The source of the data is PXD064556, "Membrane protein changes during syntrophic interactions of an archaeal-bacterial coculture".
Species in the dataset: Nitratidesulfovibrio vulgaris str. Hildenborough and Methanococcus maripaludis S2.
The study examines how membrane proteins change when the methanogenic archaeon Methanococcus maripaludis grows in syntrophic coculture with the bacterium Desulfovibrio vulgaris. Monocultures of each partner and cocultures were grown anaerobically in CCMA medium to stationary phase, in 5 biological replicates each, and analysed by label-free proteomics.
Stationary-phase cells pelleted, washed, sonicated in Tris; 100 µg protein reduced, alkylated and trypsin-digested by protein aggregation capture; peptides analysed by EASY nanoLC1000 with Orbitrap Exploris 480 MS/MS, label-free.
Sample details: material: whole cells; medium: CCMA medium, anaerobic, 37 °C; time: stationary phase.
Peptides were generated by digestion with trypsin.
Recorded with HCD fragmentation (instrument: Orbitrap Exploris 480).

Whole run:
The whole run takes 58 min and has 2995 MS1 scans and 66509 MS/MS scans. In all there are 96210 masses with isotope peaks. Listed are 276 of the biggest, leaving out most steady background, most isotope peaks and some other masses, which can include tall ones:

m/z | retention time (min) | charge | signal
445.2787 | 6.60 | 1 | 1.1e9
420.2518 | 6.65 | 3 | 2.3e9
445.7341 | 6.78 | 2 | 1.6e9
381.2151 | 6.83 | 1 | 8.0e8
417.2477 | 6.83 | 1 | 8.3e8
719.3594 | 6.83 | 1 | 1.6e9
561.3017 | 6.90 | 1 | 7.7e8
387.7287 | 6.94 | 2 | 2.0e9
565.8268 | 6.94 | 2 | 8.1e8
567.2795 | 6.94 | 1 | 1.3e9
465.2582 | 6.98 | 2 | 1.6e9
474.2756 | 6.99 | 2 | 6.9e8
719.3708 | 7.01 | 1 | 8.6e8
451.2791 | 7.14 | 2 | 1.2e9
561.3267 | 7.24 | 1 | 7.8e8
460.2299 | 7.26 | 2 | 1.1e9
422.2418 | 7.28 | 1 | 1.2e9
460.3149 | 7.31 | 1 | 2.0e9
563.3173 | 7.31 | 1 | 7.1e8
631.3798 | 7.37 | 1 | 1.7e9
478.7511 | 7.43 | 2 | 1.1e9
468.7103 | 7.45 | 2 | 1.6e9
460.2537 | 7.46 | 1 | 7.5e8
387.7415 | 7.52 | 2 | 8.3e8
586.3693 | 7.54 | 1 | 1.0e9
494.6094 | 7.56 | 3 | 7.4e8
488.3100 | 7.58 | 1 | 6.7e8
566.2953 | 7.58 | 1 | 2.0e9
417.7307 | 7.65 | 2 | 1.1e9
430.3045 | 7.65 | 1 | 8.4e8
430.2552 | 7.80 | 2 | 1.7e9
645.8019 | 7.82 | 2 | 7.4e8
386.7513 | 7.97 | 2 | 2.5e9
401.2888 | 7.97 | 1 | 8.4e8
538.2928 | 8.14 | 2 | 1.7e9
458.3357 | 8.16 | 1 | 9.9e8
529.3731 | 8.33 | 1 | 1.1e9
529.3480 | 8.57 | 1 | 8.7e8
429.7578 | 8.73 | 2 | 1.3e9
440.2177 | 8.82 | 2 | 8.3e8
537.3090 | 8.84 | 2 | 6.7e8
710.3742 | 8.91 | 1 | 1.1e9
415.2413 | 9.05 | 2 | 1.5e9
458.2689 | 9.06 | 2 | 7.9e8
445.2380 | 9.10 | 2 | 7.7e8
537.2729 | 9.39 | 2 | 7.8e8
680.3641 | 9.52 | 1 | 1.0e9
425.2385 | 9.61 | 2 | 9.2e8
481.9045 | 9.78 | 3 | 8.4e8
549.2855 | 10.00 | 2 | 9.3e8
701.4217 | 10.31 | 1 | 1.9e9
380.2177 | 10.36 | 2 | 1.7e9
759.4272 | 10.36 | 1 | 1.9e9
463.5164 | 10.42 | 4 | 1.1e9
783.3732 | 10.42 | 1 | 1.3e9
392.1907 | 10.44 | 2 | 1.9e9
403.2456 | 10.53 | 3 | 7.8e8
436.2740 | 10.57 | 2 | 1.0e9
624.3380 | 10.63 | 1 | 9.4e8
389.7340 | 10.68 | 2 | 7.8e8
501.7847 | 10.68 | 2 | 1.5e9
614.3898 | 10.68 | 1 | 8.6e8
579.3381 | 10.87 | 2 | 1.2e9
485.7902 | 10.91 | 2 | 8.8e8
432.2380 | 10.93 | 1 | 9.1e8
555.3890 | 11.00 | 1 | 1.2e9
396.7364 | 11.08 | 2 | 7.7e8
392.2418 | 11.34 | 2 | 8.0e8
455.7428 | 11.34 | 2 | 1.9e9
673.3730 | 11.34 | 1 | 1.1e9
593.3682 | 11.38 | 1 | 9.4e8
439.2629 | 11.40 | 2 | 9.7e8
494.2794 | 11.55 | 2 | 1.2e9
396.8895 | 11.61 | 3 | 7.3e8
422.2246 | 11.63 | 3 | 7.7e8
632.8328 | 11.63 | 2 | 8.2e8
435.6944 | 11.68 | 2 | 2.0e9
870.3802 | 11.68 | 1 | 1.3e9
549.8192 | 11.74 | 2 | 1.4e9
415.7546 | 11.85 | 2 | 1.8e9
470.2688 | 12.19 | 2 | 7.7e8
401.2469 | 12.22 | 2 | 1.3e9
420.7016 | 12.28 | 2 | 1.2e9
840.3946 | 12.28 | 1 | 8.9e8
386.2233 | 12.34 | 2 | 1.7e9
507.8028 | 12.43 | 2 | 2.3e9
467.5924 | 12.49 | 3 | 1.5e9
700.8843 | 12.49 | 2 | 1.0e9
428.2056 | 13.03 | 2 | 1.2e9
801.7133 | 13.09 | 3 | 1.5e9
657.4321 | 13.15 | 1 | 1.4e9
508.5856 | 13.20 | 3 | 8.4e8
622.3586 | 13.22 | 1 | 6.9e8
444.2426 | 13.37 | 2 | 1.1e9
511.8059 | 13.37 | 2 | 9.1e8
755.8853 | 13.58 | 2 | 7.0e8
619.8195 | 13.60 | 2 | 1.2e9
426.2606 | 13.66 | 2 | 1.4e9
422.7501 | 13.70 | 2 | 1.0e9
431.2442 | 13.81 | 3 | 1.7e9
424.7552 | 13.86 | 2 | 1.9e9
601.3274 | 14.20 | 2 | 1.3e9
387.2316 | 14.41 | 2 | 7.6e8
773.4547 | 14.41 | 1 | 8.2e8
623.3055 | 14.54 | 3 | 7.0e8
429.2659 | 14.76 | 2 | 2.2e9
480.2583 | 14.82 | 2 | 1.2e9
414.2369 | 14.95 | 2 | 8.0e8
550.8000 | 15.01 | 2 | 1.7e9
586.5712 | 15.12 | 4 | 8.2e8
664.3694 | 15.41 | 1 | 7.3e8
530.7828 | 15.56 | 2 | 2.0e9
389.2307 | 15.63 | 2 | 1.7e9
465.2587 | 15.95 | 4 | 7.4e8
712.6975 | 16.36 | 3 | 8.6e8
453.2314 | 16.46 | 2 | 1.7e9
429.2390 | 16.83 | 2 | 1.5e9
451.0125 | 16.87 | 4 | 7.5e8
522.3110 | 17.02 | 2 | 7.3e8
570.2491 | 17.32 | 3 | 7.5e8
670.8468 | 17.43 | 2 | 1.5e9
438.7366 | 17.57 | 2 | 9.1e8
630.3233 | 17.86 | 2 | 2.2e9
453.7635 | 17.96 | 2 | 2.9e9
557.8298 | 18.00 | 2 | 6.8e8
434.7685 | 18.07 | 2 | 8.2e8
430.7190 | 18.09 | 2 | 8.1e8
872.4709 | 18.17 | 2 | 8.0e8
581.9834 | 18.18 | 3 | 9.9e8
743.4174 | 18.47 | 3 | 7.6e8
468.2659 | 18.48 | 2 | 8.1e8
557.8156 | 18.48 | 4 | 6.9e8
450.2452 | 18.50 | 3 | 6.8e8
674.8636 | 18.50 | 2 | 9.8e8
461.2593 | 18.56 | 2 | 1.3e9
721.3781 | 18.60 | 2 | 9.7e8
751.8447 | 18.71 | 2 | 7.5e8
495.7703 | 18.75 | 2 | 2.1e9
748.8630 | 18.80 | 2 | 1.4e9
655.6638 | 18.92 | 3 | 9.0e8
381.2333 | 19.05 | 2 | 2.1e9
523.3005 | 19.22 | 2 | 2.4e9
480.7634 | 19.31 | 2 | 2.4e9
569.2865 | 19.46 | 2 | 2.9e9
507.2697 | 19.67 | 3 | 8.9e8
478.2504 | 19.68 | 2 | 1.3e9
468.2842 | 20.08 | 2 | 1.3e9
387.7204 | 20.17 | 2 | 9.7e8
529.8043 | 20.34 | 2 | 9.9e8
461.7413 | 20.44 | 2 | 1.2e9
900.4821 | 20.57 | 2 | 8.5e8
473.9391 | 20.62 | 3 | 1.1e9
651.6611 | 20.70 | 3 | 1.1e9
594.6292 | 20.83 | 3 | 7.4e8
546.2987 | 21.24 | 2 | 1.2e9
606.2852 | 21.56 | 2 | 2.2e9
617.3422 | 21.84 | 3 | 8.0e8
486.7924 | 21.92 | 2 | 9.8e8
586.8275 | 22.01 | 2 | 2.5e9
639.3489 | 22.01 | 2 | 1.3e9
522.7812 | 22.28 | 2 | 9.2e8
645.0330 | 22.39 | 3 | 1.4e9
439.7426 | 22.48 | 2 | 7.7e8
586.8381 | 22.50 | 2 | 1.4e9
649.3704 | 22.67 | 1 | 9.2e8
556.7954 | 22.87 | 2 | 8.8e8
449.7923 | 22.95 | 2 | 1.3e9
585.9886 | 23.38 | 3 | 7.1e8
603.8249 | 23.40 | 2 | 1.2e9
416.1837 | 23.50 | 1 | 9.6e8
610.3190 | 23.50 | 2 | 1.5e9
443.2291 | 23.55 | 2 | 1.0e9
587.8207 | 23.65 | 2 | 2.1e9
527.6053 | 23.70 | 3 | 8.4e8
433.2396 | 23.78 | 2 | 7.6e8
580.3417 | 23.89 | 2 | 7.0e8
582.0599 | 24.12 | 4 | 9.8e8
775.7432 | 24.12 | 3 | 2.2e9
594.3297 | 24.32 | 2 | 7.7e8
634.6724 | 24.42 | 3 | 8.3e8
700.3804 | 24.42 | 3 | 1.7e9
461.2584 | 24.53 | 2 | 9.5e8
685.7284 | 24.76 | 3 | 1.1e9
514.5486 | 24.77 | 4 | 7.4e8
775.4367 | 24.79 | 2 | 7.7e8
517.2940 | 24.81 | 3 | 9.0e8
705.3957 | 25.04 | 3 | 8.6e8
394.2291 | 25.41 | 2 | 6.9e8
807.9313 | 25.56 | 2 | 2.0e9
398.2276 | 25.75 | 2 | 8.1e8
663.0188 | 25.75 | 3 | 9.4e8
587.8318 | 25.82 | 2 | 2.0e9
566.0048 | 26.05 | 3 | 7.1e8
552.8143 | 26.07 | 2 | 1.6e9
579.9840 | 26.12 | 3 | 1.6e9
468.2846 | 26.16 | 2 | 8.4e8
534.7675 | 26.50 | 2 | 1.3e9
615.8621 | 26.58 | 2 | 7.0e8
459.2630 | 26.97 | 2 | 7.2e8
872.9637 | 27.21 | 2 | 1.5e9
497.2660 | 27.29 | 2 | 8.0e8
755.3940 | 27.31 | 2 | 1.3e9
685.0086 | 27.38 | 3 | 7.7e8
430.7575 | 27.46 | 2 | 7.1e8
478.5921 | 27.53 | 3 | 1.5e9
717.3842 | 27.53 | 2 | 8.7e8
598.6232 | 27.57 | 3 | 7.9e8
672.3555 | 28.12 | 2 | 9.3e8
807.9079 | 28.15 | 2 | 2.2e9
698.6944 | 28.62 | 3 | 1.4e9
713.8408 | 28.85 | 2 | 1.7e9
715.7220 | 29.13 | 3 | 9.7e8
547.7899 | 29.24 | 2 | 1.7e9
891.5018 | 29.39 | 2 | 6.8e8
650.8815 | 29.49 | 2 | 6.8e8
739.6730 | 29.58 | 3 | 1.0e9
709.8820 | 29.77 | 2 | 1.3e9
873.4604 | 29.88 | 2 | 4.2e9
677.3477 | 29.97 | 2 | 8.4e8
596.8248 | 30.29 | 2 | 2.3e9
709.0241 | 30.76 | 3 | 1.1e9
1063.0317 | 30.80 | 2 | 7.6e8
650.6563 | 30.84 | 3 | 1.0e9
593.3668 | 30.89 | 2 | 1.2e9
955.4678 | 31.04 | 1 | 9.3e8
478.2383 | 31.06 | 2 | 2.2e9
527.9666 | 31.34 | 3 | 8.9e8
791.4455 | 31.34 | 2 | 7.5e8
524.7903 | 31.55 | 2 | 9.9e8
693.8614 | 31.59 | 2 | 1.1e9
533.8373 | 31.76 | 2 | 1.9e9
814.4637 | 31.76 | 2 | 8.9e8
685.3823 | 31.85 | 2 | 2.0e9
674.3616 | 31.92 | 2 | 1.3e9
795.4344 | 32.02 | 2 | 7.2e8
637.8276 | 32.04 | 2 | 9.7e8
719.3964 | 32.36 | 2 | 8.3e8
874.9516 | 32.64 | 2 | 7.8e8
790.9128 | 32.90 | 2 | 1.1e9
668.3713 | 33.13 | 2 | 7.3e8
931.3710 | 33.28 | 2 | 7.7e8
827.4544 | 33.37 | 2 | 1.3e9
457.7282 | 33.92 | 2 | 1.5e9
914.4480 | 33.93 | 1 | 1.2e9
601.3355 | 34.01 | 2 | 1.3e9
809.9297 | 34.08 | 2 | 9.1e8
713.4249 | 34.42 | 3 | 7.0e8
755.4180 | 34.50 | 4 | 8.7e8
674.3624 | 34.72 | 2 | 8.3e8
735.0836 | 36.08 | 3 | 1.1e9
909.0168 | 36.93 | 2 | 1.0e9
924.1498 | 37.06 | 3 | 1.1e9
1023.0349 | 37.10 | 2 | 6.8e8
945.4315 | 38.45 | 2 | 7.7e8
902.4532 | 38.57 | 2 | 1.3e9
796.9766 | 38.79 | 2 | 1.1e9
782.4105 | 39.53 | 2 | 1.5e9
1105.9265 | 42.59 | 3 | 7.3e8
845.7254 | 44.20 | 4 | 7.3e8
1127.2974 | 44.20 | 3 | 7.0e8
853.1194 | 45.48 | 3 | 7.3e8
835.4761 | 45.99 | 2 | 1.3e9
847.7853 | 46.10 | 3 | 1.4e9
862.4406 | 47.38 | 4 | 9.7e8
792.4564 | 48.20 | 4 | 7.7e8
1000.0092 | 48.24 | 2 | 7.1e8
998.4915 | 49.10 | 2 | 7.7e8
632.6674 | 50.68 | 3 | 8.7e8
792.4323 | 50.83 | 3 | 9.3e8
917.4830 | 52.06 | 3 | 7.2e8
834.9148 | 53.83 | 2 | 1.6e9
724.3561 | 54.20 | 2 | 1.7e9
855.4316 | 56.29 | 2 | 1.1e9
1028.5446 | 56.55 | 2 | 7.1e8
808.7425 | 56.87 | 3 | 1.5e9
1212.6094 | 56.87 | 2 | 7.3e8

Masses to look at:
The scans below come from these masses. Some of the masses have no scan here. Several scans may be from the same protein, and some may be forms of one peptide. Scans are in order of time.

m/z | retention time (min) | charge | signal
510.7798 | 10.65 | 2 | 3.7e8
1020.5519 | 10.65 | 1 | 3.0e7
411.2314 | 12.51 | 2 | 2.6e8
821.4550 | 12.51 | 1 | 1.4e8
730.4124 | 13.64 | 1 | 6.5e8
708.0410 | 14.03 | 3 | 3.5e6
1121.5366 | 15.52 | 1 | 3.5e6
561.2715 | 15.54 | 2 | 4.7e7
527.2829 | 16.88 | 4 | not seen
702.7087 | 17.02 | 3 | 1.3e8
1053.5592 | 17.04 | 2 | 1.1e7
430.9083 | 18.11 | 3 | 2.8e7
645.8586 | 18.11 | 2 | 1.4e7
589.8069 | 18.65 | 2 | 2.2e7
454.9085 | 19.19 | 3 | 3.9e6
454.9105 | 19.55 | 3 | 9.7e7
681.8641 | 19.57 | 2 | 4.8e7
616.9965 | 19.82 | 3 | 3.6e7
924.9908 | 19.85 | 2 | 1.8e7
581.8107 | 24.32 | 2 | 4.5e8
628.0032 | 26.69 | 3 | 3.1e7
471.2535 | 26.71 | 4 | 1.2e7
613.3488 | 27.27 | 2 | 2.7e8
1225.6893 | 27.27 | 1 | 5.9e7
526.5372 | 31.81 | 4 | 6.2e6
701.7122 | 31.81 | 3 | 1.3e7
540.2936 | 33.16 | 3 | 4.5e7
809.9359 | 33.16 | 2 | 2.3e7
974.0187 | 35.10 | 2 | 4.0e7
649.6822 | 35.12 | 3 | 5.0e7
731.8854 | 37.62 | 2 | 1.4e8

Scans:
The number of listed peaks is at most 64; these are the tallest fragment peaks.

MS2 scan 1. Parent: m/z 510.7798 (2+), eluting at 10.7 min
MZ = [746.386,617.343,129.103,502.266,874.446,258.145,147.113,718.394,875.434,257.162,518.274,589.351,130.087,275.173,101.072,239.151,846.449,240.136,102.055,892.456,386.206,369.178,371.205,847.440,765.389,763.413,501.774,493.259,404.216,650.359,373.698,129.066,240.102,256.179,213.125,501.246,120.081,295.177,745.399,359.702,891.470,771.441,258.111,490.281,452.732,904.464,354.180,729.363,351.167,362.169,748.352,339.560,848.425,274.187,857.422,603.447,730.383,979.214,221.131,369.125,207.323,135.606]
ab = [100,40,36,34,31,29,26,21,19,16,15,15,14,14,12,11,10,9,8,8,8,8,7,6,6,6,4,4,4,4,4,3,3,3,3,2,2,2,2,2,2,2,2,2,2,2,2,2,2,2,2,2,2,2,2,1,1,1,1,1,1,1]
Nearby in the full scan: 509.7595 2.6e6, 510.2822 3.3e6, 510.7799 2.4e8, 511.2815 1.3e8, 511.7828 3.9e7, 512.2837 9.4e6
What each peak is: y1 (147.113), y2 (275.173), y3 (404.216), y5 (650.359), y6 (765.389), b2 (256.179), b3 (371.205), b4 (518.274), b5 (617.343), b6 (746.386), b6++ (373.698), b7 (874.446), y1-H2O (129.103), y1-NH3 (130.087), y2-H2O (257.162), y2-NH3 (258.145), y3-H2O (386.206), y6-NH3 (748.352), y7-NH3 (904.464), y7-NH3++ (452.732), b2-NH3 (239.151), b3-NH3 (354.180), b4-NH3 (501.246), b6-NH3 (729.363), b7-NH3 (857.422), a4 (490.281), a5 (589.351), a6 (718.394), a7 (846.449), precursor-H2O++ (501.774), precursor-NH3++ (502.266), int. EQ (258.111), imm Q (101.072), imm E (102.055), imm F (120.081)
Hits:
- VRDFVEQK | 0.99

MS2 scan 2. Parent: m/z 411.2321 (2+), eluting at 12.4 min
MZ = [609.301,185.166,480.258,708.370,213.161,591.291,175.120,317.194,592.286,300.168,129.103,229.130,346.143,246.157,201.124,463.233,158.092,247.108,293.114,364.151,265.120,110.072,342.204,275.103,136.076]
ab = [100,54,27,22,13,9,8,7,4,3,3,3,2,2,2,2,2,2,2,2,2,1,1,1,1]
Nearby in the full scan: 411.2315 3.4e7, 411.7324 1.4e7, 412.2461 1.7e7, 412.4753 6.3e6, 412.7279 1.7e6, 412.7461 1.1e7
What each peak is: y1 (175.120), y2 (246.157), y3 (317.194), y4 (480.258), y5 (609.301), y6 (708.370), b2 (213.161), b3 (342.204), y1-NH3 (158.092), y2-NH3 (229.130), y3-NH3 (300.168), y4-NH3 (463.233), y5-H2O (591.291), a2 (185.166), int. EY-CO (265.120), int. EY-H2O (275.103), int. EY (293.114), int. EYA-H2O (346.143), int. EYA (364.151), imm Y (136.076)
Hits:
- LVEYAAR | 0.99

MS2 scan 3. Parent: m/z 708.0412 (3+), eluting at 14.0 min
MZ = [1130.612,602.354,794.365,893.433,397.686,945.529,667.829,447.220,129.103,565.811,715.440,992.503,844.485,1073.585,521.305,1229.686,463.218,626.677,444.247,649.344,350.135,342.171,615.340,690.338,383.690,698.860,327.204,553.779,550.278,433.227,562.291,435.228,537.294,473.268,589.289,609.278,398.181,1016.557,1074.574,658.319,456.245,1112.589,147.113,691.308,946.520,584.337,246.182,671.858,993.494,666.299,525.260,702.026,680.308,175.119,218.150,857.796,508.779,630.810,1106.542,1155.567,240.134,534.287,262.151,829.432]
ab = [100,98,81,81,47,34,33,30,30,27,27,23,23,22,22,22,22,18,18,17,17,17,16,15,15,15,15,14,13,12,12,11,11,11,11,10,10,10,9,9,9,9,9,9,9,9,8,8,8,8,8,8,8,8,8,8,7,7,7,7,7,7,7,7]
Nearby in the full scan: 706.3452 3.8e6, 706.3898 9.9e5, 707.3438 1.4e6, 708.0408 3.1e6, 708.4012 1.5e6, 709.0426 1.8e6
What each peak is: y1 (147.113), y5 (602.354), y6 (715.440), y7 (844.485), y8 (945.529), y8++ (473.268), y9 (1016.557), y9++ (508.779), y10 (1073.585), y10++ (537.294), y11 (1130.612), y11++ (565.811), y12 (1229.686), y12++ (615.340), y18+++ (626.677), b5 (609.278), b6 (666.299), b7 (794.365), b7++ (397.686), b8 (893.433), b8++ (447.220), b9 (992.503), b10++ (525.260), b11 (1106.542), b11++ (553.779), b12++ (589.289), y1-H2O (129.103), y5-H2O (584.337), y11-H2O (1112.589), b4-H2O (463.218), b8-CH4SO (829.432), b13-H2O++ (630.810), precursor-H2O+++ (702.026), int. QVV (327.204), int. PTKE (456.245)
Hits:
- M[Oxidation]PHVQGQVVGGATEIPTKEK | 0.99

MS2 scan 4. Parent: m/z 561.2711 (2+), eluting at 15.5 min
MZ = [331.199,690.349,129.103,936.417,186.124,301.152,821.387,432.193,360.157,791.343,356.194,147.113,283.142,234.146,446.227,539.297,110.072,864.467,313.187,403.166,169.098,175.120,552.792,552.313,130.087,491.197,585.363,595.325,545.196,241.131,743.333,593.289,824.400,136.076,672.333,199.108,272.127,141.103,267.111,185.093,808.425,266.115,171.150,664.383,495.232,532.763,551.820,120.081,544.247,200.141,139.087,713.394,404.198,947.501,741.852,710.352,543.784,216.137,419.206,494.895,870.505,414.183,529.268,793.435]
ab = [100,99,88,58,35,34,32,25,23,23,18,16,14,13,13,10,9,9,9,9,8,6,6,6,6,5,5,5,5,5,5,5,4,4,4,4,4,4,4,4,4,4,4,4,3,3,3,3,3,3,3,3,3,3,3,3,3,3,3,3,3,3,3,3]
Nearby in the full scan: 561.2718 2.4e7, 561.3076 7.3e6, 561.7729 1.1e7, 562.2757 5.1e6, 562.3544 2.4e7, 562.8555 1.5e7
What each peak is: y1 (147.113), y2 (234.146), y3 (331.199), y4 (446.227), y6 (690.349), y7 (821.387), y8 (936.417), y9++ (532.763), b2 (186.124), b3 (301.152), b4 (432.193), b7 (791.343), y1-H2O (129.103), y1-NH3 (130.087), y2-H2O (216.137), y3-H2O (313.187), y6-H2O (672.333), b2-NH3 (169.098), b3-H2O (283.142), b4-H2O (414.183), a4 (404.198), int. PS (185.093), int. PFD (360.157), int. DMPF (491.197), imm F (120.081)
Hits:
- GKDMPFDPSK | 0.99

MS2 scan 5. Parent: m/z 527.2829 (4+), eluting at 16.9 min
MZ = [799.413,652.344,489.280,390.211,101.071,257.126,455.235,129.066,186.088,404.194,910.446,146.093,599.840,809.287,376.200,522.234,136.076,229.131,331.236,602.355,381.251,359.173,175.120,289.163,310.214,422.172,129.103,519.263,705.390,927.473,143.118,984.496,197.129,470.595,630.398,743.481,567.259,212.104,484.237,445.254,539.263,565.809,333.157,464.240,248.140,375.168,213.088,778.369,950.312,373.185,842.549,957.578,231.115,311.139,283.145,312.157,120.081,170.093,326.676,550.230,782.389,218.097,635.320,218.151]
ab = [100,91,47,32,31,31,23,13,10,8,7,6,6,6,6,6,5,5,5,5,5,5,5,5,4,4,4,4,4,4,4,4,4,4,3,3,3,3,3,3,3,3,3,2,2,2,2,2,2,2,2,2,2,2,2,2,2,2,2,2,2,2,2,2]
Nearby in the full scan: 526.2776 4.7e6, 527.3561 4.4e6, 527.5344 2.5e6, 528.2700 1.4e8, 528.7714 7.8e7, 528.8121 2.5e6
Compared with scan 3, this peptide measures about 16.00 Da lighter. Recurring here: scan 3's y5 and y11++. Moved by the same mass: scan 3's b7 to 778.369.
What each peak is: y5 (602.355), y11++ (565.809), b7 (778.369), y1-H2O (129.103), imm Q (101.071)
Hits:
- MPHVQGQVVGGATEIPTKEK | 0.60
Likely also present: AGQFYVTNR (2+), giving b2 (129.066), y1 (175.120), b3 (257.126), y2 (289.163), y3 (390.211), b4 (404.194), y4 (489.280), b5 (567.259), y5 (652.344), y6 (799.413), y7 (927.473), y8 (984.496)

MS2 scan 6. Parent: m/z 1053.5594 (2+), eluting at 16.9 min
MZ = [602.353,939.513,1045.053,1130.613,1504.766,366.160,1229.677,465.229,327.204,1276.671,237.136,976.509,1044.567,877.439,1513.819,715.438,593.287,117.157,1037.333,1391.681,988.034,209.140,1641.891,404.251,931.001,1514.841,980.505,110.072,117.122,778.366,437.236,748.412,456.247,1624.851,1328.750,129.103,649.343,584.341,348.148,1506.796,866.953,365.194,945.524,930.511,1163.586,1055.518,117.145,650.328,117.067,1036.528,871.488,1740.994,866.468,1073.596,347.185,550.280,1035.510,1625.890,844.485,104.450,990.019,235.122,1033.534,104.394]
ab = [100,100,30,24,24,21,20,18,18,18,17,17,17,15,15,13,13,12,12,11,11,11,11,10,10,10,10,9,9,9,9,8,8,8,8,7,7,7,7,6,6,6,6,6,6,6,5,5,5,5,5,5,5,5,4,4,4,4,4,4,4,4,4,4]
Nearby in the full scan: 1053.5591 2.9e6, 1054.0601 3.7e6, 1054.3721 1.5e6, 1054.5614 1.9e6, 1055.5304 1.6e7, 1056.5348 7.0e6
Relative to scan 3, the neutral mass is about 16.00 Da lighter. The peaks in common include that scan's y5, y6, y7, y8, y10, y11 and y12. Moved by the same mass: scan 3's b5 to 593.287, b7 to 778.366, b8 to 877.439, b9 to 976.509.
What each peak is: y3 (404.251), y5 (602.353), y6 (715.438), y7 (844.485), y8 (945.524), y10 (1073.596), y11 (1130.613), y12 (1229.677), y13 (1328.750), y15 (1513.819), y16 (1641.891), y18++ (939.513), y19++ (988.034), b3 (366.160), b4 (465.229), b5 (593.287), b7 (778.366), b8 (877.439), b9 (976.509), b10 (1033.534), b14 (1391.681), b15 (1504.766), b19++ (980.505), y1-H2O (129.103), y5-H2O (584.341), y15-H2O++ (748.412), y16-NH3 (1624.851), y18-H2O++ (930.511), y18-NH3++ (931.001), b3-H2O (348.148), a4 (437.236), precursor-H2O++ (1044.567), precursor-NH3++ (1045.053), int. HV-CO (209.140), int. PH (235.122), int. HV (237.136), int. QVV (327.204), int. HVQ (365.194), int. PTKE (456.247), imm H (110.072)
Hits:
- MPHVQGQVVGGATEIPTKEK | 0.99

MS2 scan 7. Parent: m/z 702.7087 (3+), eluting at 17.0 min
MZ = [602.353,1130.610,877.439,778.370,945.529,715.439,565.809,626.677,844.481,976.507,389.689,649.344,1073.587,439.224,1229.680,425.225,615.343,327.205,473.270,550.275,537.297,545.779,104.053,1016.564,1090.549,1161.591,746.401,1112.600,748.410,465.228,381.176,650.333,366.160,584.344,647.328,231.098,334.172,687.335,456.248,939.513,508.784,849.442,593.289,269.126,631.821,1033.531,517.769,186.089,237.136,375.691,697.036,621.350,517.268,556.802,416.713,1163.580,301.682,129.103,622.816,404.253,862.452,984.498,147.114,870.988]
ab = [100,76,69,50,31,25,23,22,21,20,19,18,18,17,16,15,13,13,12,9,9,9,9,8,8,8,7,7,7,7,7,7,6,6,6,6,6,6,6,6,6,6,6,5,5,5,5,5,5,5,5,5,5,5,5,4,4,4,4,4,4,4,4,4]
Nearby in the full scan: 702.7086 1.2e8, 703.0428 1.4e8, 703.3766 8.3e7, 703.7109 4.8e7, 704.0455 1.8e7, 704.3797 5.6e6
The same neutral mass as scan 6, at another charge and at about the same time. The peaks in common include scan 6's y5, y6, y7, y8, y10, y11, y12 and y18++.
What each peak is: y1 (147.114), y3 (404.253), y5 (602.353), y5++ (301.682), y6 (715.439), y7 (844.481), y8 (945.529), y8++ (473.270), y9 (1016.564), y9++ (508.784), y10 (1073.587), y10++ (537.297), y11 (1130.610), y11++ (565.809), y12 (1229.680), y12++ (615.343), y17++ (870.988), y18++ (939.513), y18+++ (626.677), b3 (366.160), b4 (465.228), b5 (593.289), b7 (778.370), b7++ (389.689), b8 (877.439), b8++ (439.224), b9 (976.507), b10 (1033.531), b10++ (517.268), b11 (1090.549), b11++ (545.779), b12 (1161.591), b13++ (631.821), y1-H2O (129.103), y5-H2O (584.344), y11-H2O (1112.600), y11-H2O++ (556.802), y15-H2O++ (748.410), b7-NH3++ (381.176), b13-H2O++ (622.816), b14-H2O++ (687.335), a8 (849.442), precursor-NH3+++ (697.036), int. QG (186.089), int. TE (231.098), int. HV (237.136), int. QVV (327.205), int. PTKE (456.248), int. PHVQGQ (647.328), imm M (104.053), b10++ 13C (517.769)
Hits:
- MPHVQGQVVGGATEIPTKEK | 0.99

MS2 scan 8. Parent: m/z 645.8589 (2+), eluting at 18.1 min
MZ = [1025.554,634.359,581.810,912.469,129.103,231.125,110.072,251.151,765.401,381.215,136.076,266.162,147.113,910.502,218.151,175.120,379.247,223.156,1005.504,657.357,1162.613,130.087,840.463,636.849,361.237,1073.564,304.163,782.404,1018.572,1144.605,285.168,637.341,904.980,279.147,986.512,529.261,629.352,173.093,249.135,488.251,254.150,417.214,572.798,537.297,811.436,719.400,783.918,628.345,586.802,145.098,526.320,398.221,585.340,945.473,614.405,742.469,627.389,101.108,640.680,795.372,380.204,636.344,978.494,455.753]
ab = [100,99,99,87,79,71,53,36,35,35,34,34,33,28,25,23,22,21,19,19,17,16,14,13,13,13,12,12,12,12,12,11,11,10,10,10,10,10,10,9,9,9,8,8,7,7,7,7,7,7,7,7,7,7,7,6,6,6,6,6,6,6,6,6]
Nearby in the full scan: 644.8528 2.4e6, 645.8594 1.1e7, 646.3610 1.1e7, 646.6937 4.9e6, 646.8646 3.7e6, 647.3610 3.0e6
What each peak is: y1 (147.113), y2 (218.151), y3 (381.215), y6 (634.359), y7 (765.401), y8 (912.469), y9 (1025.554), y10 (1162.613), y10++ (581.810), b2 (266.162), b3 (379.247), b4 (526.320), b5 (657.357), b7 (811.436), b8 (910.502), b8++ (455.753), b9 (1073.564), b10 (1144.605), y1-H2O (129.103), y1-NH3 (130.087), b2-NH3 (249.135), b3-H2O (361.237), a1 (101.108), precursor-H2O++ (636.849), precursor-NH3++ (637.341), int. HL-CO (223.156), int. HL (251.151), int. PGV (254.150), int. HLF (398.221), int. PGVY (417.214), int. PGVYA (488.251), int. HLFM (529.261), imm H (110.072), imm Y (136.076)
Hits:
- KHLFMPGVYAK | 0.99

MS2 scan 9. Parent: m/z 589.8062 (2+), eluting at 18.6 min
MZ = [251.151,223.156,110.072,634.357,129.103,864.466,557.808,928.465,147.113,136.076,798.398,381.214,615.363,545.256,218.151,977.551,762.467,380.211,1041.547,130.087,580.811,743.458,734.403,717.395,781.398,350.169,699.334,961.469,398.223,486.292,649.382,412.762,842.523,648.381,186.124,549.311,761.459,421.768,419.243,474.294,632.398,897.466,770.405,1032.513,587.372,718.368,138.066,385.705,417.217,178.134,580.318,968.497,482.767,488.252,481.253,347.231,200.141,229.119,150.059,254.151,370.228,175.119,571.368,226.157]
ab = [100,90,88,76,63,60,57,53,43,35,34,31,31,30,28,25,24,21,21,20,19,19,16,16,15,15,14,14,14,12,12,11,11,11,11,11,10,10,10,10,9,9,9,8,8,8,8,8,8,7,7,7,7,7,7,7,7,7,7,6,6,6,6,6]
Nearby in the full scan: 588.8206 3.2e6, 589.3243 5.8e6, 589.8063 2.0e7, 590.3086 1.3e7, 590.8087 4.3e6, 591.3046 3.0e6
Compared with scan 8, the neutral mass is about 112.11 Da lighter. Shared peaks include scan 8's y1, y2, y3 and y6. Shifted by that mass: scan 8's b5 to 545.256 (b4 here), b7 to 699.334 (b6 here), b8 to 798.398 (b7 here), b9 to 961.469 (b8 here), b10 to 1032.513 (b9 here).
What each peak is: y1 (147.113), y2 (218.151), y3 (381.214), y6 (634.357), y7 (781.398), y8 (928.465), y9 (1041.547), b2 (251.151), b3 (398.223), b4 (545.256), b6 (699.334), b6++ (350.169), b7 (798.398), b8 (961.469), b9 (1032.513), y1-H2O (129.103), y1-NH3 (130.087), y2-H2O (200.141), y7-CH4SO (717.395), y8-CH4SO (864.466), y9-CH4SO (977.551), b3-H2O (380.211), b7-CH4SO (734.403), b8-CH4SO (897.466), b9-CH4SO (968.497), a2 (223.156), a3 (370.228), a7 (770.405), precursor-CH4SO++ (557.808), int. PGV (254.151), int. PGVY (417.217), int. PGVYA (488.252), imm H (110.072), imm Y (136.076)
Hits:
- HLFM[Oxidation]PGVYAK | 0.99

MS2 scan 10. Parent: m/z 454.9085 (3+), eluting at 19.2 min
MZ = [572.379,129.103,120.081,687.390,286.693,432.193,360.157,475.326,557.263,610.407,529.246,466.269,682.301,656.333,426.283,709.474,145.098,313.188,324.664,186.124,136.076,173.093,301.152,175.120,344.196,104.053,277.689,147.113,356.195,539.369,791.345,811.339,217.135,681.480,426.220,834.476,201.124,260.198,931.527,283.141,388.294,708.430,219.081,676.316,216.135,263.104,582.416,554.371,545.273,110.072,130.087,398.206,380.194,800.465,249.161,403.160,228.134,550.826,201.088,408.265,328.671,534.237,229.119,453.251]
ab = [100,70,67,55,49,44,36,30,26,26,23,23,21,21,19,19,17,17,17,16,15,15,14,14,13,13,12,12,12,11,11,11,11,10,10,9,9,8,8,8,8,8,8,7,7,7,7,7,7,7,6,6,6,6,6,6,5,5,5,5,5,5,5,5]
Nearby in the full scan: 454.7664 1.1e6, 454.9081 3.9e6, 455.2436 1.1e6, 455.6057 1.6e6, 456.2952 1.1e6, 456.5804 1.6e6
Compared with scan 4, this peptide measures about 241.18 Da heavier. The peaks in common include scan 4's b2, b3, b4, b7 and y1. Moved by the same mass: scan 4's y2 to 475.326 (y4 here), y3 to 572.379 (y5 here), y6 to 931.527 (y8 here).
What each peak is: y1 (147.113), y2 (260.198), y3 (388.294), y4 (475.326), y5 (572.379), y5++ (286.693), y7 (834.476), y8 (931.527), y8++ (466.269), b2 (186.124), b3 (301.152), b4 (432.193), b5 (529.246), b6 (676.316), b7 (791.345), y1-H2O (129.103), y1-NH3 (130.087), y5-H2O (554.371), y5-H2O++ (277.689), b3-H2O (283.141), int. SK (216.135), int. FD (263.104), int. PSK (313.188), int. PFD (360.157), imm M (104.053), imm F (120.081)
Hits:
- GKDMPFDPSKIK | 0.99

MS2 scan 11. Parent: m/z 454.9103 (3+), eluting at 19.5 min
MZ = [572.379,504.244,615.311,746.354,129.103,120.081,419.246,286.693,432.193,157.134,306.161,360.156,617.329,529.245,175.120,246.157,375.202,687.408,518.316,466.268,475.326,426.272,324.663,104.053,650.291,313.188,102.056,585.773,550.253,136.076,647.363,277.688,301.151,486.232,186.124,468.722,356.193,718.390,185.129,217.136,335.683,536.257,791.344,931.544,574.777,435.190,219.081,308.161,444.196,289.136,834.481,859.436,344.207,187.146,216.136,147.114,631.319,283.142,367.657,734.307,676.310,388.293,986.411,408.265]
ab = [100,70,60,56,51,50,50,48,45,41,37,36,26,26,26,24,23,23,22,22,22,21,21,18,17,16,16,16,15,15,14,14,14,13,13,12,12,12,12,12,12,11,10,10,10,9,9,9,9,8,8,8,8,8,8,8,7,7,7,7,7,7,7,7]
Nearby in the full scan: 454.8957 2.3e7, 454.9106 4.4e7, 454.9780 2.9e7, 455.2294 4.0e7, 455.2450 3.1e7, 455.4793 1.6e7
The same precursor as scan 10 and at about the same time. The peaks in common include scan 10's b7, y1, y3, y4, y5, y5++, y7 and y8++.
What each peak is: y1 (147.114), y3 (388.293), y4 (475.326), y5 (572.379), y5++ (286.693), y6 (687.408), y6++ (344.207), y7 (834.481), y8++ (466.268), b2 (186.124), b3 (301.151), b4 (432.193), b5 (529.245), b6 (676.310), b7 (791.344), y1-H2O (129.103), y5-H2O++ (277.688), b3-H2O (283.142), int. PSK (313.188), int. PFD (360.156), int. PSKI (426.272), imm M (104.053), imm F (120.081)
Hits:
- GKDMPFDPSKIK | 0.99

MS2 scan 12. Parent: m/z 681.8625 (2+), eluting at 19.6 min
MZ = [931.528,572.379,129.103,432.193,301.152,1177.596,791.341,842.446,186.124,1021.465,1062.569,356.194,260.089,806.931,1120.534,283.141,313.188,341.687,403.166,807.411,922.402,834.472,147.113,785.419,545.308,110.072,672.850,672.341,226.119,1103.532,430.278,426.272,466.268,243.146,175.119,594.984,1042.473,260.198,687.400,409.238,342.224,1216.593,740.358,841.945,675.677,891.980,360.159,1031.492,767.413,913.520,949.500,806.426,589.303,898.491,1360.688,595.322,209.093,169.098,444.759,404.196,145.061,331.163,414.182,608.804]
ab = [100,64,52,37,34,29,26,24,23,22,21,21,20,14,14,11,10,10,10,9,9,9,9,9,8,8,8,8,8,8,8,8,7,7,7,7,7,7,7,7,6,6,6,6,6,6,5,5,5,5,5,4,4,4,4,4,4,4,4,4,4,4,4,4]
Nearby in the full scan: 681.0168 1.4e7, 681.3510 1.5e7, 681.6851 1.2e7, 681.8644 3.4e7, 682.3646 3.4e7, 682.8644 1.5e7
The same neutral mass as scan 11, at another charge and at about the same time. The peaks in common include that scan's b3, b4, b7, y1, y5, y6, y7 and y8++.
What each peak is: y1 (147.113), y2 (260.198), y5 (572.379), y6 (687.400), y7 (834.472), y8 (931.528), y8++ (466.268), y9 (1062.569), y10 (1177.596), y10++ (589.303), b2 (186.124), b3 (301.152), b4 (432.193), b7 (791.341), b10 (1103.532), b11++ (608.804), y1-H2O (129.103), y8-H2O (913.520), b2-NH3 (169.098), b3-H2O (283.141), b4-H2O (414.182), a4 (404.196), precursor-H2O++ (672.850), int. PSK (313.188), int. PFD (360.159), int. PSKI (426.272), int. PFDPSK (672.341)
Hits:
- GKDMPFDPSKIK | 0.99

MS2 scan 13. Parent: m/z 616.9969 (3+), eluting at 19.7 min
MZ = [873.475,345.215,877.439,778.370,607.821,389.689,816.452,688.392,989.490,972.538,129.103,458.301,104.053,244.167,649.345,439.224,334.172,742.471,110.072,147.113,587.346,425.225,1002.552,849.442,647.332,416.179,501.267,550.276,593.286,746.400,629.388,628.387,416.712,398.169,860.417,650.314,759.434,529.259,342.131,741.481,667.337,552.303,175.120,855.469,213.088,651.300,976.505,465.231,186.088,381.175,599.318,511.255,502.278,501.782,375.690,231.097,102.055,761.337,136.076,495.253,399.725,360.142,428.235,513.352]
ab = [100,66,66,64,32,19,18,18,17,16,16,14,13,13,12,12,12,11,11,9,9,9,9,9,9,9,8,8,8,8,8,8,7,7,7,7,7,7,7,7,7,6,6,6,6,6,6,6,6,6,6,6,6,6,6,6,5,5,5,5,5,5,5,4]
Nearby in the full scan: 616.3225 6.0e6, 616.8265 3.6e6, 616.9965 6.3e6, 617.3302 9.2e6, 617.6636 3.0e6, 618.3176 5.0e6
Against scan 6, the neutral mass is about 257.14 Da lighter. Recurring here: that scan's b4, b5, b7, b8 and b9. Shifted by that mass: that scan's y3 to 147.113 (y1 here), y5 to 345.215 (y3 here), y6 to 458.301 (y4 here), y7 to 587.346 (y5 here), y8 to 688.392 (y6 here).
What each peak is: y1 (147.113), y3 (345.215), y4 (458.301), y5 (587.346), y6 (688.392), y7 (759.434), y8 (816.452), y9 (873.475), y10 (972.538), b4 (465.231), b5 (593.286), b6 (650.314), b7 (778.370), b7++ (389.689), b8 (877.439), b8++ (439.224), b9 (976.505), y1-H2O (129.103), y8-H2O++ (399.725), y9-H2O (855.469), y9-H2O++ (428.235), b7-NH3 (761.337), b7-NH3++ (381.175), b8-NH3 (860.417), a8 (849.442), int. QG (186.088), int. PHVQGQ (647.332), imm E (102.055), imm M (104.053), imm H (110.072)
Hits:
- MPHVQGQVVGGATEIPTK | 0.99

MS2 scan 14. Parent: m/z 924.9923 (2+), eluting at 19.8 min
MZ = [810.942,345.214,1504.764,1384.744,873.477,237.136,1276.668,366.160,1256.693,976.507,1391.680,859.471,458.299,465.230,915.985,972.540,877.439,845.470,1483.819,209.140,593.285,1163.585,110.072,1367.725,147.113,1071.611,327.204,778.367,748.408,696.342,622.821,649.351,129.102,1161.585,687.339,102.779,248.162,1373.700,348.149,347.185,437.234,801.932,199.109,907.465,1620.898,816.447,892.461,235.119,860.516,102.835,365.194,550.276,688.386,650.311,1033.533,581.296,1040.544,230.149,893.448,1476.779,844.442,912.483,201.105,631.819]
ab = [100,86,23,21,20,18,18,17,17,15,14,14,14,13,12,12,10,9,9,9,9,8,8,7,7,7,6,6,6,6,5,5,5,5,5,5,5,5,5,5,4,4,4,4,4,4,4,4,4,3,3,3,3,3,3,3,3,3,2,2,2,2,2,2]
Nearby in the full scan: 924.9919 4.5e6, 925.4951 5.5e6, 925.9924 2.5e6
Same neutral mass as scan 13, at another charge and at about the same time. Recurring here: scan 13's b9, y1, y3, y4, y6, y8, y9 and y10.
What each peak is: y1 (147.113), y2 (248.162), y3 (345.214), y4 (458.299), y6 (688.386), y8 (816.447), y9 (873.477), y9++ (437.234), y10 (972.540), y11 (1071.611), y13 (1256.693), y14 (1384.744), y15 (1483.819), y16++ (810.942), y17++ (859.471), b3 (366.160), b4 (465.230), b5 (593.285), b6 (650.311), b7 (778.367), b8 (877.439), b9 (976.507), b10 (1033.533), b12 (1161.585), b12++ (581.296), b13++ (631.819), b14 (1391.680), b14++ (696.342), b15 (1504.764), y1-H2O (129.102), y2-H2O (230.149), y3-H2O (327.204), y14-NH3 (1367.725), y16-H2O++ (801.932), b3-H2O (348.149), b13-H2O++ (622.821), b14-H2O++ (687.339), a2 (201.105), precursor-H2O++ (915.985), int. PT (199.109), int. HV-CO (209.140), int. PH (235.119), int. HV (237.136), int. HVQ (365.194), imm H (110.072)
Hits:
- MPHVQGQVVGGATEIPTK | 0.99

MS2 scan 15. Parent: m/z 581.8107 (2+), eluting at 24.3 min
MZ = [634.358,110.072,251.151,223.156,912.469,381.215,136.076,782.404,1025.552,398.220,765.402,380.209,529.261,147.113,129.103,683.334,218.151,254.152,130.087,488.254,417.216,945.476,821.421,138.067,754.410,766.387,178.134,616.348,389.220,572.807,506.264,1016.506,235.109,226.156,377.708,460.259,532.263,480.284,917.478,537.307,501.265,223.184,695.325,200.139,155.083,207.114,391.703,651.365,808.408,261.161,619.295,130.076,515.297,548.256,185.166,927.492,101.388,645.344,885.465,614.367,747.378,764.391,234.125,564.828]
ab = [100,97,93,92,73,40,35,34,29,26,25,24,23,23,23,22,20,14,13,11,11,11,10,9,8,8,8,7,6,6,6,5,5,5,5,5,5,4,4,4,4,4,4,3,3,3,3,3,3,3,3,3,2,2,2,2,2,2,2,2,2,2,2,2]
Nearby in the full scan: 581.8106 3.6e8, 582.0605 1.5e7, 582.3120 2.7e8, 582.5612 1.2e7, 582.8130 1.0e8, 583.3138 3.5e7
Against scan 9, the neutral mass is about 15.99 Da lighter. Shared peaks include that scan's b2, b3, y1, y2, y3 and y6. Moved by the same mass: that scan's b4 to 529.261, b6 to 683.334, b7 to 782.404, b8 to 945.476, b9 to 1016.506.
What each peak is: y1 (147.113), y2 (218.151), y3 (381.215), y4 (480.284), y5 (537.307), y6 (634.358), y7 (765.402), y8 (912.469), y9 (1025.552), b2 (251.151), b3 (398.220), b4 (529.261), b6 (683.334), b7 (782.404), b7++ (391.703), b8 (945.476), b9 (1016.506), y1-H2O (129.103), y1-NH3 (130.087), y2-H2O (200.139), b3-H2O (380.209), b7-H2O (764.391), a2 (223.156), a4 (501.265), a7 (754.410), a8 (917.478), precursor-H2O++ (572.807), int. PG (155.083), int. YA-CO (207.114), int. YA (235.109), int. PGV (254.152), int. LF (261.161), int. PGVY (417.216), int. PGVYA (488.254), imm H (110.072), imm Y (136.076)
Hits:
- HLFMPGVYAK | 0.99

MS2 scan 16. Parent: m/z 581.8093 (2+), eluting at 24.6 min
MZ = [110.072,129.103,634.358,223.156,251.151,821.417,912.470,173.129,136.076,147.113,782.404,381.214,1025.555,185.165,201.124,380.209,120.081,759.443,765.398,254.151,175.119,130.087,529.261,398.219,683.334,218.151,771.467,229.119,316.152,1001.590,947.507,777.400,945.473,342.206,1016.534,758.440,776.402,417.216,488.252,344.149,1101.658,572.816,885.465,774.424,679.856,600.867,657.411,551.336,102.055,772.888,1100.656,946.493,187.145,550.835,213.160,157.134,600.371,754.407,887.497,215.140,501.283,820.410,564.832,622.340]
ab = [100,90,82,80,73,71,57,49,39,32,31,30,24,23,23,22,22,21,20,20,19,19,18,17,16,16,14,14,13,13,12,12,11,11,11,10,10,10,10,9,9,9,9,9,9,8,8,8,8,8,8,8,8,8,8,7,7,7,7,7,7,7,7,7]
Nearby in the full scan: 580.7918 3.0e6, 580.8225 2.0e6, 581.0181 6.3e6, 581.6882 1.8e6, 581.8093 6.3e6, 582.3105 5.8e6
Same precursor as scan 15 and at about the same time. Recurring here: scan 15's b8, y1, y2, y3, y6, y7, y8 and y9.
What each peak is: y1 (147.113), y2 (218.151), y3 (381.214), y6 (634.358), y7 (765.398), y8 (912.470), y9 (1025.555), b2 (251.151), b3 (398.219), b4 (529.261), b6 (683.334), b7 (782.404), b8 (945.473), y1-H2O (129.103), y1-NH3 (130.087), y2-NH3 (201.124), b3-H2O (380.209), a2 (223.156), a7 (754.407), int. PGV (254.151), int. PGVY (417.216), int. PGVYA (488.252), imm H (110.072), imm F (120.081), imm Y (136.076)
Hits:
- HLFMPGVYAK | 0.99

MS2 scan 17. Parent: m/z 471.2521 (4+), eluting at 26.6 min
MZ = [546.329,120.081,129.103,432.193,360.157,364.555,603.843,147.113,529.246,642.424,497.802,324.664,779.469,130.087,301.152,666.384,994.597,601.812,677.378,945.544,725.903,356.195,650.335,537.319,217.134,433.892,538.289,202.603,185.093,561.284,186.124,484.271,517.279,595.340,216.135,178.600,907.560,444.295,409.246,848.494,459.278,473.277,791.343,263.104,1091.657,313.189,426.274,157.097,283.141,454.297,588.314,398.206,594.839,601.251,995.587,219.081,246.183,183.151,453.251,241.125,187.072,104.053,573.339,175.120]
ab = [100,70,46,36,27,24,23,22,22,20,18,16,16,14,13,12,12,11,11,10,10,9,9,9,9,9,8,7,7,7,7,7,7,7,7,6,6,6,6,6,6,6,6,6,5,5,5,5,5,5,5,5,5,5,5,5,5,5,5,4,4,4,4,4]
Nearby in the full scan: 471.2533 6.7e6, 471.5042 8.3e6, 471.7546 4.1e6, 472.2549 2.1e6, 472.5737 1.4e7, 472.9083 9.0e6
Compared with scan 12, the neutral mass is about 519.27 Da heavier. The peaks in common include scan 12's b2, b3, b4, b7 and y1. Shifted by that mass, divided by the ion's charge: that scan's y2 to 779.469 (y6 here), y5 to 1091.657 (y9 here), y8++ to 725.903 (y12++ here).
What each peak is: y1 (147.113), y2 (246.183), y3 (409.246), y4 (538.289), y5 (666.384), y6 (779.469), y7 (907.560), y8 (994.597), y8++ (497.802), y9 (1091.657), y9++ (546.329), y9+++ (364.555), y10++ (603.843), y11++ (677.378), y12++ (725.903), y12+++ (484.271), b2 (186.124), b3 (301.152), b4 (432.193), b5 (529.246), b7 (791.343), y1-H2O (129.103), y1-NH3 (130.087), y9-H2O++ (537.319), y10-H2O++ (594.839), b3-H2O (283.141), int. PS-CO (157.097), int. PS (185.093), int. SK (216.135), int. FD (263.104), int. PSK (313.189), int. PFD (360.157), int. PSKI (426.274), imm M (104.053), imm F (120.081), y10-H2O++ 13C (595.340)
Hits:
- GKDMPFDPSKIKEYVK | 0.99

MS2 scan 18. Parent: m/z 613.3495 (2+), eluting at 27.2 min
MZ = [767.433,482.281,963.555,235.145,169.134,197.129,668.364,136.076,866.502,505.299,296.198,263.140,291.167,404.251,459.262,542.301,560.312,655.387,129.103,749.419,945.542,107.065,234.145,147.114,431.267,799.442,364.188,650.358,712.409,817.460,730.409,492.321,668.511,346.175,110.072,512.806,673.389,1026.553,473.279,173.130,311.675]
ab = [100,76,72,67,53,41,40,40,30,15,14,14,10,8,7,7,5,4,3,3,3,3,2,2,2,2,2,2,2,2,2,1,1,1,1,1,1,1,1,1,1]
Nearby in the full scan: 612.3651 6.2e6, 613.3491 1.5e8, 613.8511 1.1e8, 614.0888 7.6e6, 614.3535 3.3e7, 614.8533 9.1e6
What each peak is: y1 (147.114), y2 (234.145), y3 (291.167), y4 (404.251), y5 (505.299), y6 (668.364), y7 (767.433), y8 (866.502), y9 (963.555), y9++ (482.281), b2 (263.140), b4 (459.262), y1-H2O (129.103), y6-H2O (650.358), y7-H2O (749.419), y9-H2O (945.542), y9-H2O++ (473.279), a2 (235.145), a4 (431.267), int. VP-CO (169.134), int. VP (197.129), int. VPV (296.198), int. VYT-H2O (346.175), int. VYT (364.188), int. PVVYT (560.312), imm Y (136.076)
Hits:
- YVPVVYTIGSK | 0.99

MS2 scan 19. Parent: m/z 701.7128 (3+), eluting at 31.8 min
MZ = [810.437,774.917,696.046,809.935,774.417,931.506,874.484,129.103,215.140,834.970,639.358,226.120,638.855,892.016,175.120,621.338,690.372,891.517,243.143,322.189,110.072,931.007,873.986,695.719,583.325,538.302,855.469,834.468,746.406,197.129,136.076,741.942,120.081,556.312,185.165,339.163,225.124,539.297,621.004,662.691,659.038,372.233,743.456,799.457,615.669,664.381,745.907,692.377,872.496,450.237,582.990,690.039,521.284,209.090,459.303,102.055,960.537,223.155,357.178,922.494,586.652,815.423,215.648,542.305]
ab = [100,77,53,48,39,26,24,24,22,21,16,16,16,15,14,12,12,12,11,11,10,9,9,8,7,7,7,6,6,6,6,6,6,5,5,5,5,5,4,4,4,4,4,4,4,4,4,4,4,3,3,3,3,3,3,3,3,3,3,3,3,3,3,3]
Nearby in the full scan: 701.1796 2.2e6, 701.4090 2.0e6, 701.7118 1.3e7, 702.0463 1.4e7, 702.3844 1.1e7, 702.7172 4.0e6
What each peak is: y1 (175.120), y3++ (215.648), y6 (743.456), y6++ (372.233), y7 (872.496), y10++ (638.855), y12++ (745.907), y13++ (774.417), y14++ (809.935), y15++ (873.986), y15+++ (582.990), y16++ (931.007), y16+++ (621.004), b3 (357.178), b4++ (243.143), b5 (556.312), y4-NH3 (542.305), y7-NH3 (855.469), y16-NH3++ (922.494), b2-H2O (225.124), b3-H2O (339.163), b5-H2O (538.302), a1 (102.055), a2 (215.140), precursor-H2O+++ (695.719), precursor-NH3+++ (696.046), imm Y (136.076), y10++ 13C (639.358), y12++ 13C (746.406)
Hits:
- ELNKAGVDQYIEALEVRR | 0.99

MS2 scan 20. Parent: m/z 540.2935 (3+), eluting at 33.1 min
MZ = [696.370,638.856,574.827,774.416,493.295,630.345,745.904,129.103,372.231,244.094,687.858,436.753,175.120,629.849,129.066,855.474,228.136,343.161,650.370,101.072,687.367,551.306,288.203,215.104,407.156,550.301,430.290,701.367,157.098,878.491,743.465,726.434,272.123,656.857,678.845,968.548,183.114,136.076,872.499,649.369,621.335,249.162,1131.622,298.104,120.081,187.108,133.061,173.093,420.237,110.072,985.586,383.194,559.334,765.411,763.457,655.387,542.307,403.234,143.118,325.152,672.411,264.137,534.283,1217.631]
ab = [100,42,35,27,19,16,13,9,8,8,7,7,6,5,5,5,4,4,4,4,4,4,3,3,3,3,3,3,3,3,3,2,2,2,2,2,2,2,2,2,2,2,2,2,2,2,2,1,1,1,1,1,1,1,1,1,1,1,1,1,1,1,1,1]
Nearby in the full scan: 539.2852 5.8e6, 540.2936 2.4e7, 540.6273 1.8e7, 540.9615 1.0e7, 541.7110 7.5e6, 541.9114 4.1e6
Compared with scan 19, this peptide measures about 484.26 Da lighter. Recurring here: scan 19's y1, y6++, y7, y10++, y12++ and y13++.
What each peak is: y1 (175.120), y3 (430.290), y4 (559.334), y5 (672.411), y6++ (372.231), y7 (872.499), y7++ (436.753), y8 (985.586), y8++ (493.295), y9++ (574.827), y10++ (638.856), y11++ (696.370), y12++ (745.904), y13++ (774.416), b2 (129.066), b3 (228.136), b4 (343.161), y4-NH3 (542.307), y5-NH3 (655.387), y6-NH3 (726.434), y7-NH3 (855.474), y8-NH3 (968.548), y9-NH3 (1131.622), y10-H2O++ (629.849), y10-NH3++ (630.345), y11-H2O++ (687.367), y11-NH3++ (687.858), y13-H2O++ (765.411), b4-H2O (325.152), a2 (101.072), precursor-H2O+++ (534.283), int. GV-CO (129.103), int. GV (157.098), int. VD-CO (187.108), int. VD (215.104), int. DQ (244.094), int. GVD (272.123), int. DQY (407.156), imm Y (136.076)
Hits:
- AGVDQYIEALEVRR | 0.99

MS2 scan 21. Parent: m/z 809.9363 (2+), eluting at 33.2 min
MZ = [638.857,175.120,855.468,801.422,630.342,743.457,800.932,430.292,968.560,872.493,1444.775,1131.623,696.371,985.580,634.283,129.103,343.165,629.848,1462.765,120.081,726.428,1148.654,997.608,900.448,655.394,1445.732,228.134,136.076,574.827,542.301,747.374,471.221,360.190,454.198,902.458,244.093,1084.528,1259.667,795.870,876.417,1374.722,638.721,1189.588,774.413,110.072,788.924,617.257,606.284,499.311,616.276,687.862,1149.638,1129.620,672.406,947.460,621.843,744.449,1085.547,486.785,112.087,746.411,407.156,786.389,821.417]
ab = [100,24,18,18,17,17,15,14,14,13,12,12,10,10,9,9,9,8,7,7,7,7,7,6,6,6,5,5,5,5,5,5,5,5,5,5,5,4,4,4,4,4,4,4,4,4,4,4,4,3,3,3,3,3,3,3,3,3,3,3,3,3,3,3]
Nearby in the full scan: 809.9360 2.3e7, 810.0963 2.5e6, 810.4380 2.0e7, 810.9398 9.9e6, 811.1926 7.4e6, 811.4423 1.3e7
The same neutral mass as scan 20, in a different charge state and at about the same time. Recurring here: that scan's y3, y5, y7, y8, y9++, y10++, y11++ and y13++.
What each peak is: y1 (175.120), y3 (430.292), y5 (672.406), y6 (743.457), y7 (872.493), y8 (985.580), y9 (1148.654), y9++ (574.827), y10++ (638.857), y11++ (696.371), y13++ (774.413), b3 (228.134), b4 (343.165), b5 (471.221), b6 (634.283), b7 (747.374), b8 (876.417), b9 (947.460), b11 (1189.588), y4-NH3 (542.301), y5-NH3 (655.394), y6-NH3 (726.428), y7-NH3 (855.468), y8-NH3 (968.560), y9-NH3 (1131.623), y10-NH3 (1259.667), y10-H2O++ (629.848), y10-NH3++ (630.342), y11-NH3 (1374.722), y11-NH3++ (687.862), b5-NH3 (454.198), b6-H2O (616.276), b6-NH3 (617.257), precursor-H2O++ (800.932), precursor-NH3++ (801.422), int. DQ (244.093), int. DQY (407.156), imm R-NH3 (112.087), imm Y (136.076)
Hits:
- AGVDQYIEALEVRR | 0.99

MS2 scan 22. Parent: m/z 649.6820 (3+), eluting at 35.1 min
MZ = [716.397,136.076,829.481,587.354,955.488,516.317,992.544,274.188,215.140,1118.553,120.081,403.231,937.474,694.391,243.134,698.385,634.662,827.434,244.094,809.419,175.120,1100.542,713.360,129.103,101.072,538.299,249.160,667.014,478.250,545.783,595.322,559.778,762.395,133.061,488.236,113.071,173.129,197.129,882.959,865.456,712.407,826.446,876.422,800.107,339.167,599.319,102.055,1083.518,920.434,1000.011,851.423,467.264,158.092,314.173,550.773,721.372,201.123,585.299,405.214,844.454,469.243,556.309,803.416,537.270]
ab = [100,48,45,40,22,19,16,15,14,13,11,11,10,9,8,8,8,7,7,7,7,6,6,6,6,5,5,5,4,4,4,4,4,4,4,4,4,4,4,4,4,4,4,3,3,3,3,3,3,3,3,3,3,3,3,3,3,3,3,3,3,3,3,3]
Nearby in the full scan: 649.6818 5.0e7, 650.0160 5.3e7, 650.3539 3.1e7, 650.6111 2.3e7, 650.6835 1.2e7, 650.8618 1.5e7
Compared with scan 19, this peptide measures about 156.09 Da lighter. Recurring here: that scan's b5 and y1. Moved by the same mass: that scan's y6 to 587.354 (y5 here), y7 to 716.397 (y6 here).
What each peak is: y1 (175.120), y2 (274.188), y3 (403.231), y4 (516.317), y5 (587.354), y6 (716.397), y7 (829.481), y8 (992.544), b2 (243.134), b5 (556.309), b7 (712.407), b8 (827.434), b9 (955.488), b9++ (478.250), b10 (1118.553), b10++ (559.778), y1-NH3 (158.092), y6-H2O (698.385), b3-H2O (339.167), b4-H2O (467.264), b5-H2O (538.299), b6-H2O (595.322), b7-H2O (694.391), b8-H2O (809.419), b8-H2O++ (405.214), b9-H2O (937.474), b9-H2O++ (469.243), b10-H2O (1100.542), b10-H2O++ (550.773), a1 (102.055), a2 (215.140), int. DQ (244.094), int. IEA (314.173), imm Q (101.072), imm Y (136.076)
Hits:
- ELNKAGVDQYIEALEVR | 0.99

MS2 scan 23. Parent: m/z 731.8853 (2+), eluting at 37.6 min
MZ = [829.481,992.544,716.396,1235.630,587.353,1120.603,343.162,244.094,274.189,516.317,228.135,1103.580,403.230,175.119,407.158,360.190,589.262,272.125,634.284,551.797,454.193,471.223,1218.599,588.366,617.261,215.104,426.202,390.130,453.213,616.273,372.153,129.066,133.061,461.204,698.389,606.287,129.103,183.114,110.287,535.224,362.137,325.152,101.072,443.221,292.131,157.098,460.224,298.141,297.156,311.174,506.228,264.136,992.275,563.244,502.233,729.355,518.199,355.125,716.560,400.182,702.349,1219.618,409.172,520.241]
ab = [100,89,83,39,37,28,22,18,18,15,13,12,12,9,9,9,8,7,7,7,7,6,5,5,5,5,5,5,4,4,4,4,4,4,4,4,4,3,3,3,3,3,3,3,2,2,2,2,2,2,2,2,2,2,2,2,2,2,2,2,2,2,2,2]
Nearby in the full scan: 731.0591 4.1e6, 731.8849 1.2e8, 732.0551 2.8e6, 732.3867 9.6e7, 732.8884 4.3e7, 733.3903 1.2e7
Relative to scan 21, the neutral mass is about 156.10 Da lighter. Recurring here: that scan's b3, b4, b5, b6 and y1. Moved by the same mass: that scan's y3 to 274.189 (y2 here), y5 to 516.317 (y4 here), y6 to 587.353 (y5 here), y7 to 716.396 (y6 here), y8 to 829.481 (y7 here).
What each peak is: y1 (175.119), y2 (274.189), y3 (403.230), y4 (516.317), y5 (587.353), y6 (716.396), y7 (829.481), y8 (992.544), y9 (1120.603), y10 (1235.630), b2 (129.066), b3 (228.135), b4 (343.162), b5 (471.223), b6 (634.284), y6-H2O (698.389), y9-NH3 (1103.580), y9-H2O++ (551.797), y10-NH3 (1218.599), b4-H2O (325.152), b5-H2O (453.213), b5-NH3 (454.193), b6-H2O (616.273), b6-NH3 (617.261), b7-H2O (729.355), a2 (101.072), a6 (606.287), int. GV-CO (129.103), int. GV (157.098), int. VD (215.104), int. DQ (244.094), int. QY-CO (264.136), int. GVD (272.125), int. QY (292.131), int. GVDQ (400.182), int. DQY (407.158), int. VDQY (506.228), int. DQYI (520.241)
Hits:
- AGVDQYIEALEVR | 0.99

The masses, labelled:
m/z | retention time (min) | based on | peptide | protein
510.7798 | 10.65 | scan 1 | VRDFVEQK | hysA
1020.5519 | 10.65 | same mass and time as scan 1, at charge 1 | VRDFVEQK | hysA
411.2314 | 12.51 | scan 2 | LVEYAAR | hysA
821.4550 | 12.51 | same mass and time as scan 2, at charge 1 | LVEYAAR | hysA
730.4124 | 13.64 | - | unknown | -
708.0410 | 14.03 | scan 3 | M[Oxidation]PHVQGQVVGGATEIPTKEK | hysA
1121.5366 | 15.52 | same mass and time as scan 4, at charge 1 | GKDMPFDPSK | hysA
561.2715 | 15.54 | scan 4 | GKDMPFDPSK | hysA
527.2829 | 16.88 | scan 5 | MPHVQGQVVGGATEIPTKEK (uncertain) | hysA, if the peptide is right
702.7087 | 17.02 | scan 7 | MPHVQGQVVGGATEIPTKEK | hysA
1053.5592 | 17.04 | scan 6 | MPHVQGQVVGGATEIPTKEK | hysA
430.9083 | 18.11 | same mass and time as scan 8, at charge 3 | KHLFMPGVYAK | hysA
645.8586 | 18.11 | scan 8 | KHLFMPGVYAK | hysA
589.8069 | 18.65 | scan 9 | HLFM[Oxidation]PGVYAK | hysA
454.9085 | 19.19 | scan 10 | GKDMPFDPSKIK | hysA
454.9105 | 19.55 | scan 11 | GKDMPFDPSKIK | hysA
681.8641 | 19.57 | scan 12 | GKDMPFDPSKIK | hysA
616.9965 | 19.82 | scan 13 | MPHVQGQVVGGATEIPTK | hysA
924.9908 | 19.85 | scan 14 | MPHVQGQVVGGATEIPTK | hysA
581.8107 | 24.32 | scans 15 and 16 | HLFMPGVYAK | hysA
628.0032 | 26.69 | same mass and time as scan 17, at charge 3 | GKDMPFDPSKIKEYVK | hysA
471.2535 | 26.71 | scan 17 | GKDMPFDPSKIKEYVK | hysA
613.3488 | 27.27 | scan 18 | YVPVVYTIGSK | hysA
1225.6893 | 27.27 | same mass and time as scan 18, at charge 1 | YVPVVYTIGSK | hysA
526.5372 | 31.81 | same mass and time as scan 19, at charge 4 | ELNKAGVDQYIEALEVRR | hysA
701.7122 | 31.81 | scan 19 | ELNKAGVDQYIEALEVRR | hysA
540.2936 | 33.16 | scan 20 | AGVDQYIEALEVRR | hysA
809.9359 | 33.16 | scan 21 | AGVDQYIEALEVRR | hysA
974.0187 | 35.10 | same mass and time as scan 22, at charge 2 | ELNKAGVDQYIEALEVR | hysA
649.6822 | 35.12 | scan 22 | ELNKAGVDQYIEALEVR | hysA
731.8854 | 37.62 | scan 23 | AGVDQYIEALEVR | hysA

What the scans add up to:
- Scans 1, 2, 3, 4, 6, 7, 8, 9, 10, 11, 12, 13, 14, 15, 16, 17, 18, 19, 20, 21, 22 and 23: 14 peptides of Periplasmic [NiFe] hydrogenase large subunit (hysA, Q72AS3, Nitratidesulfovibrio vulgaris). These scans cover residues 153-170, 183-209, 213-231 and 259-285 of its 510 residues. Scan 5 may belong here too.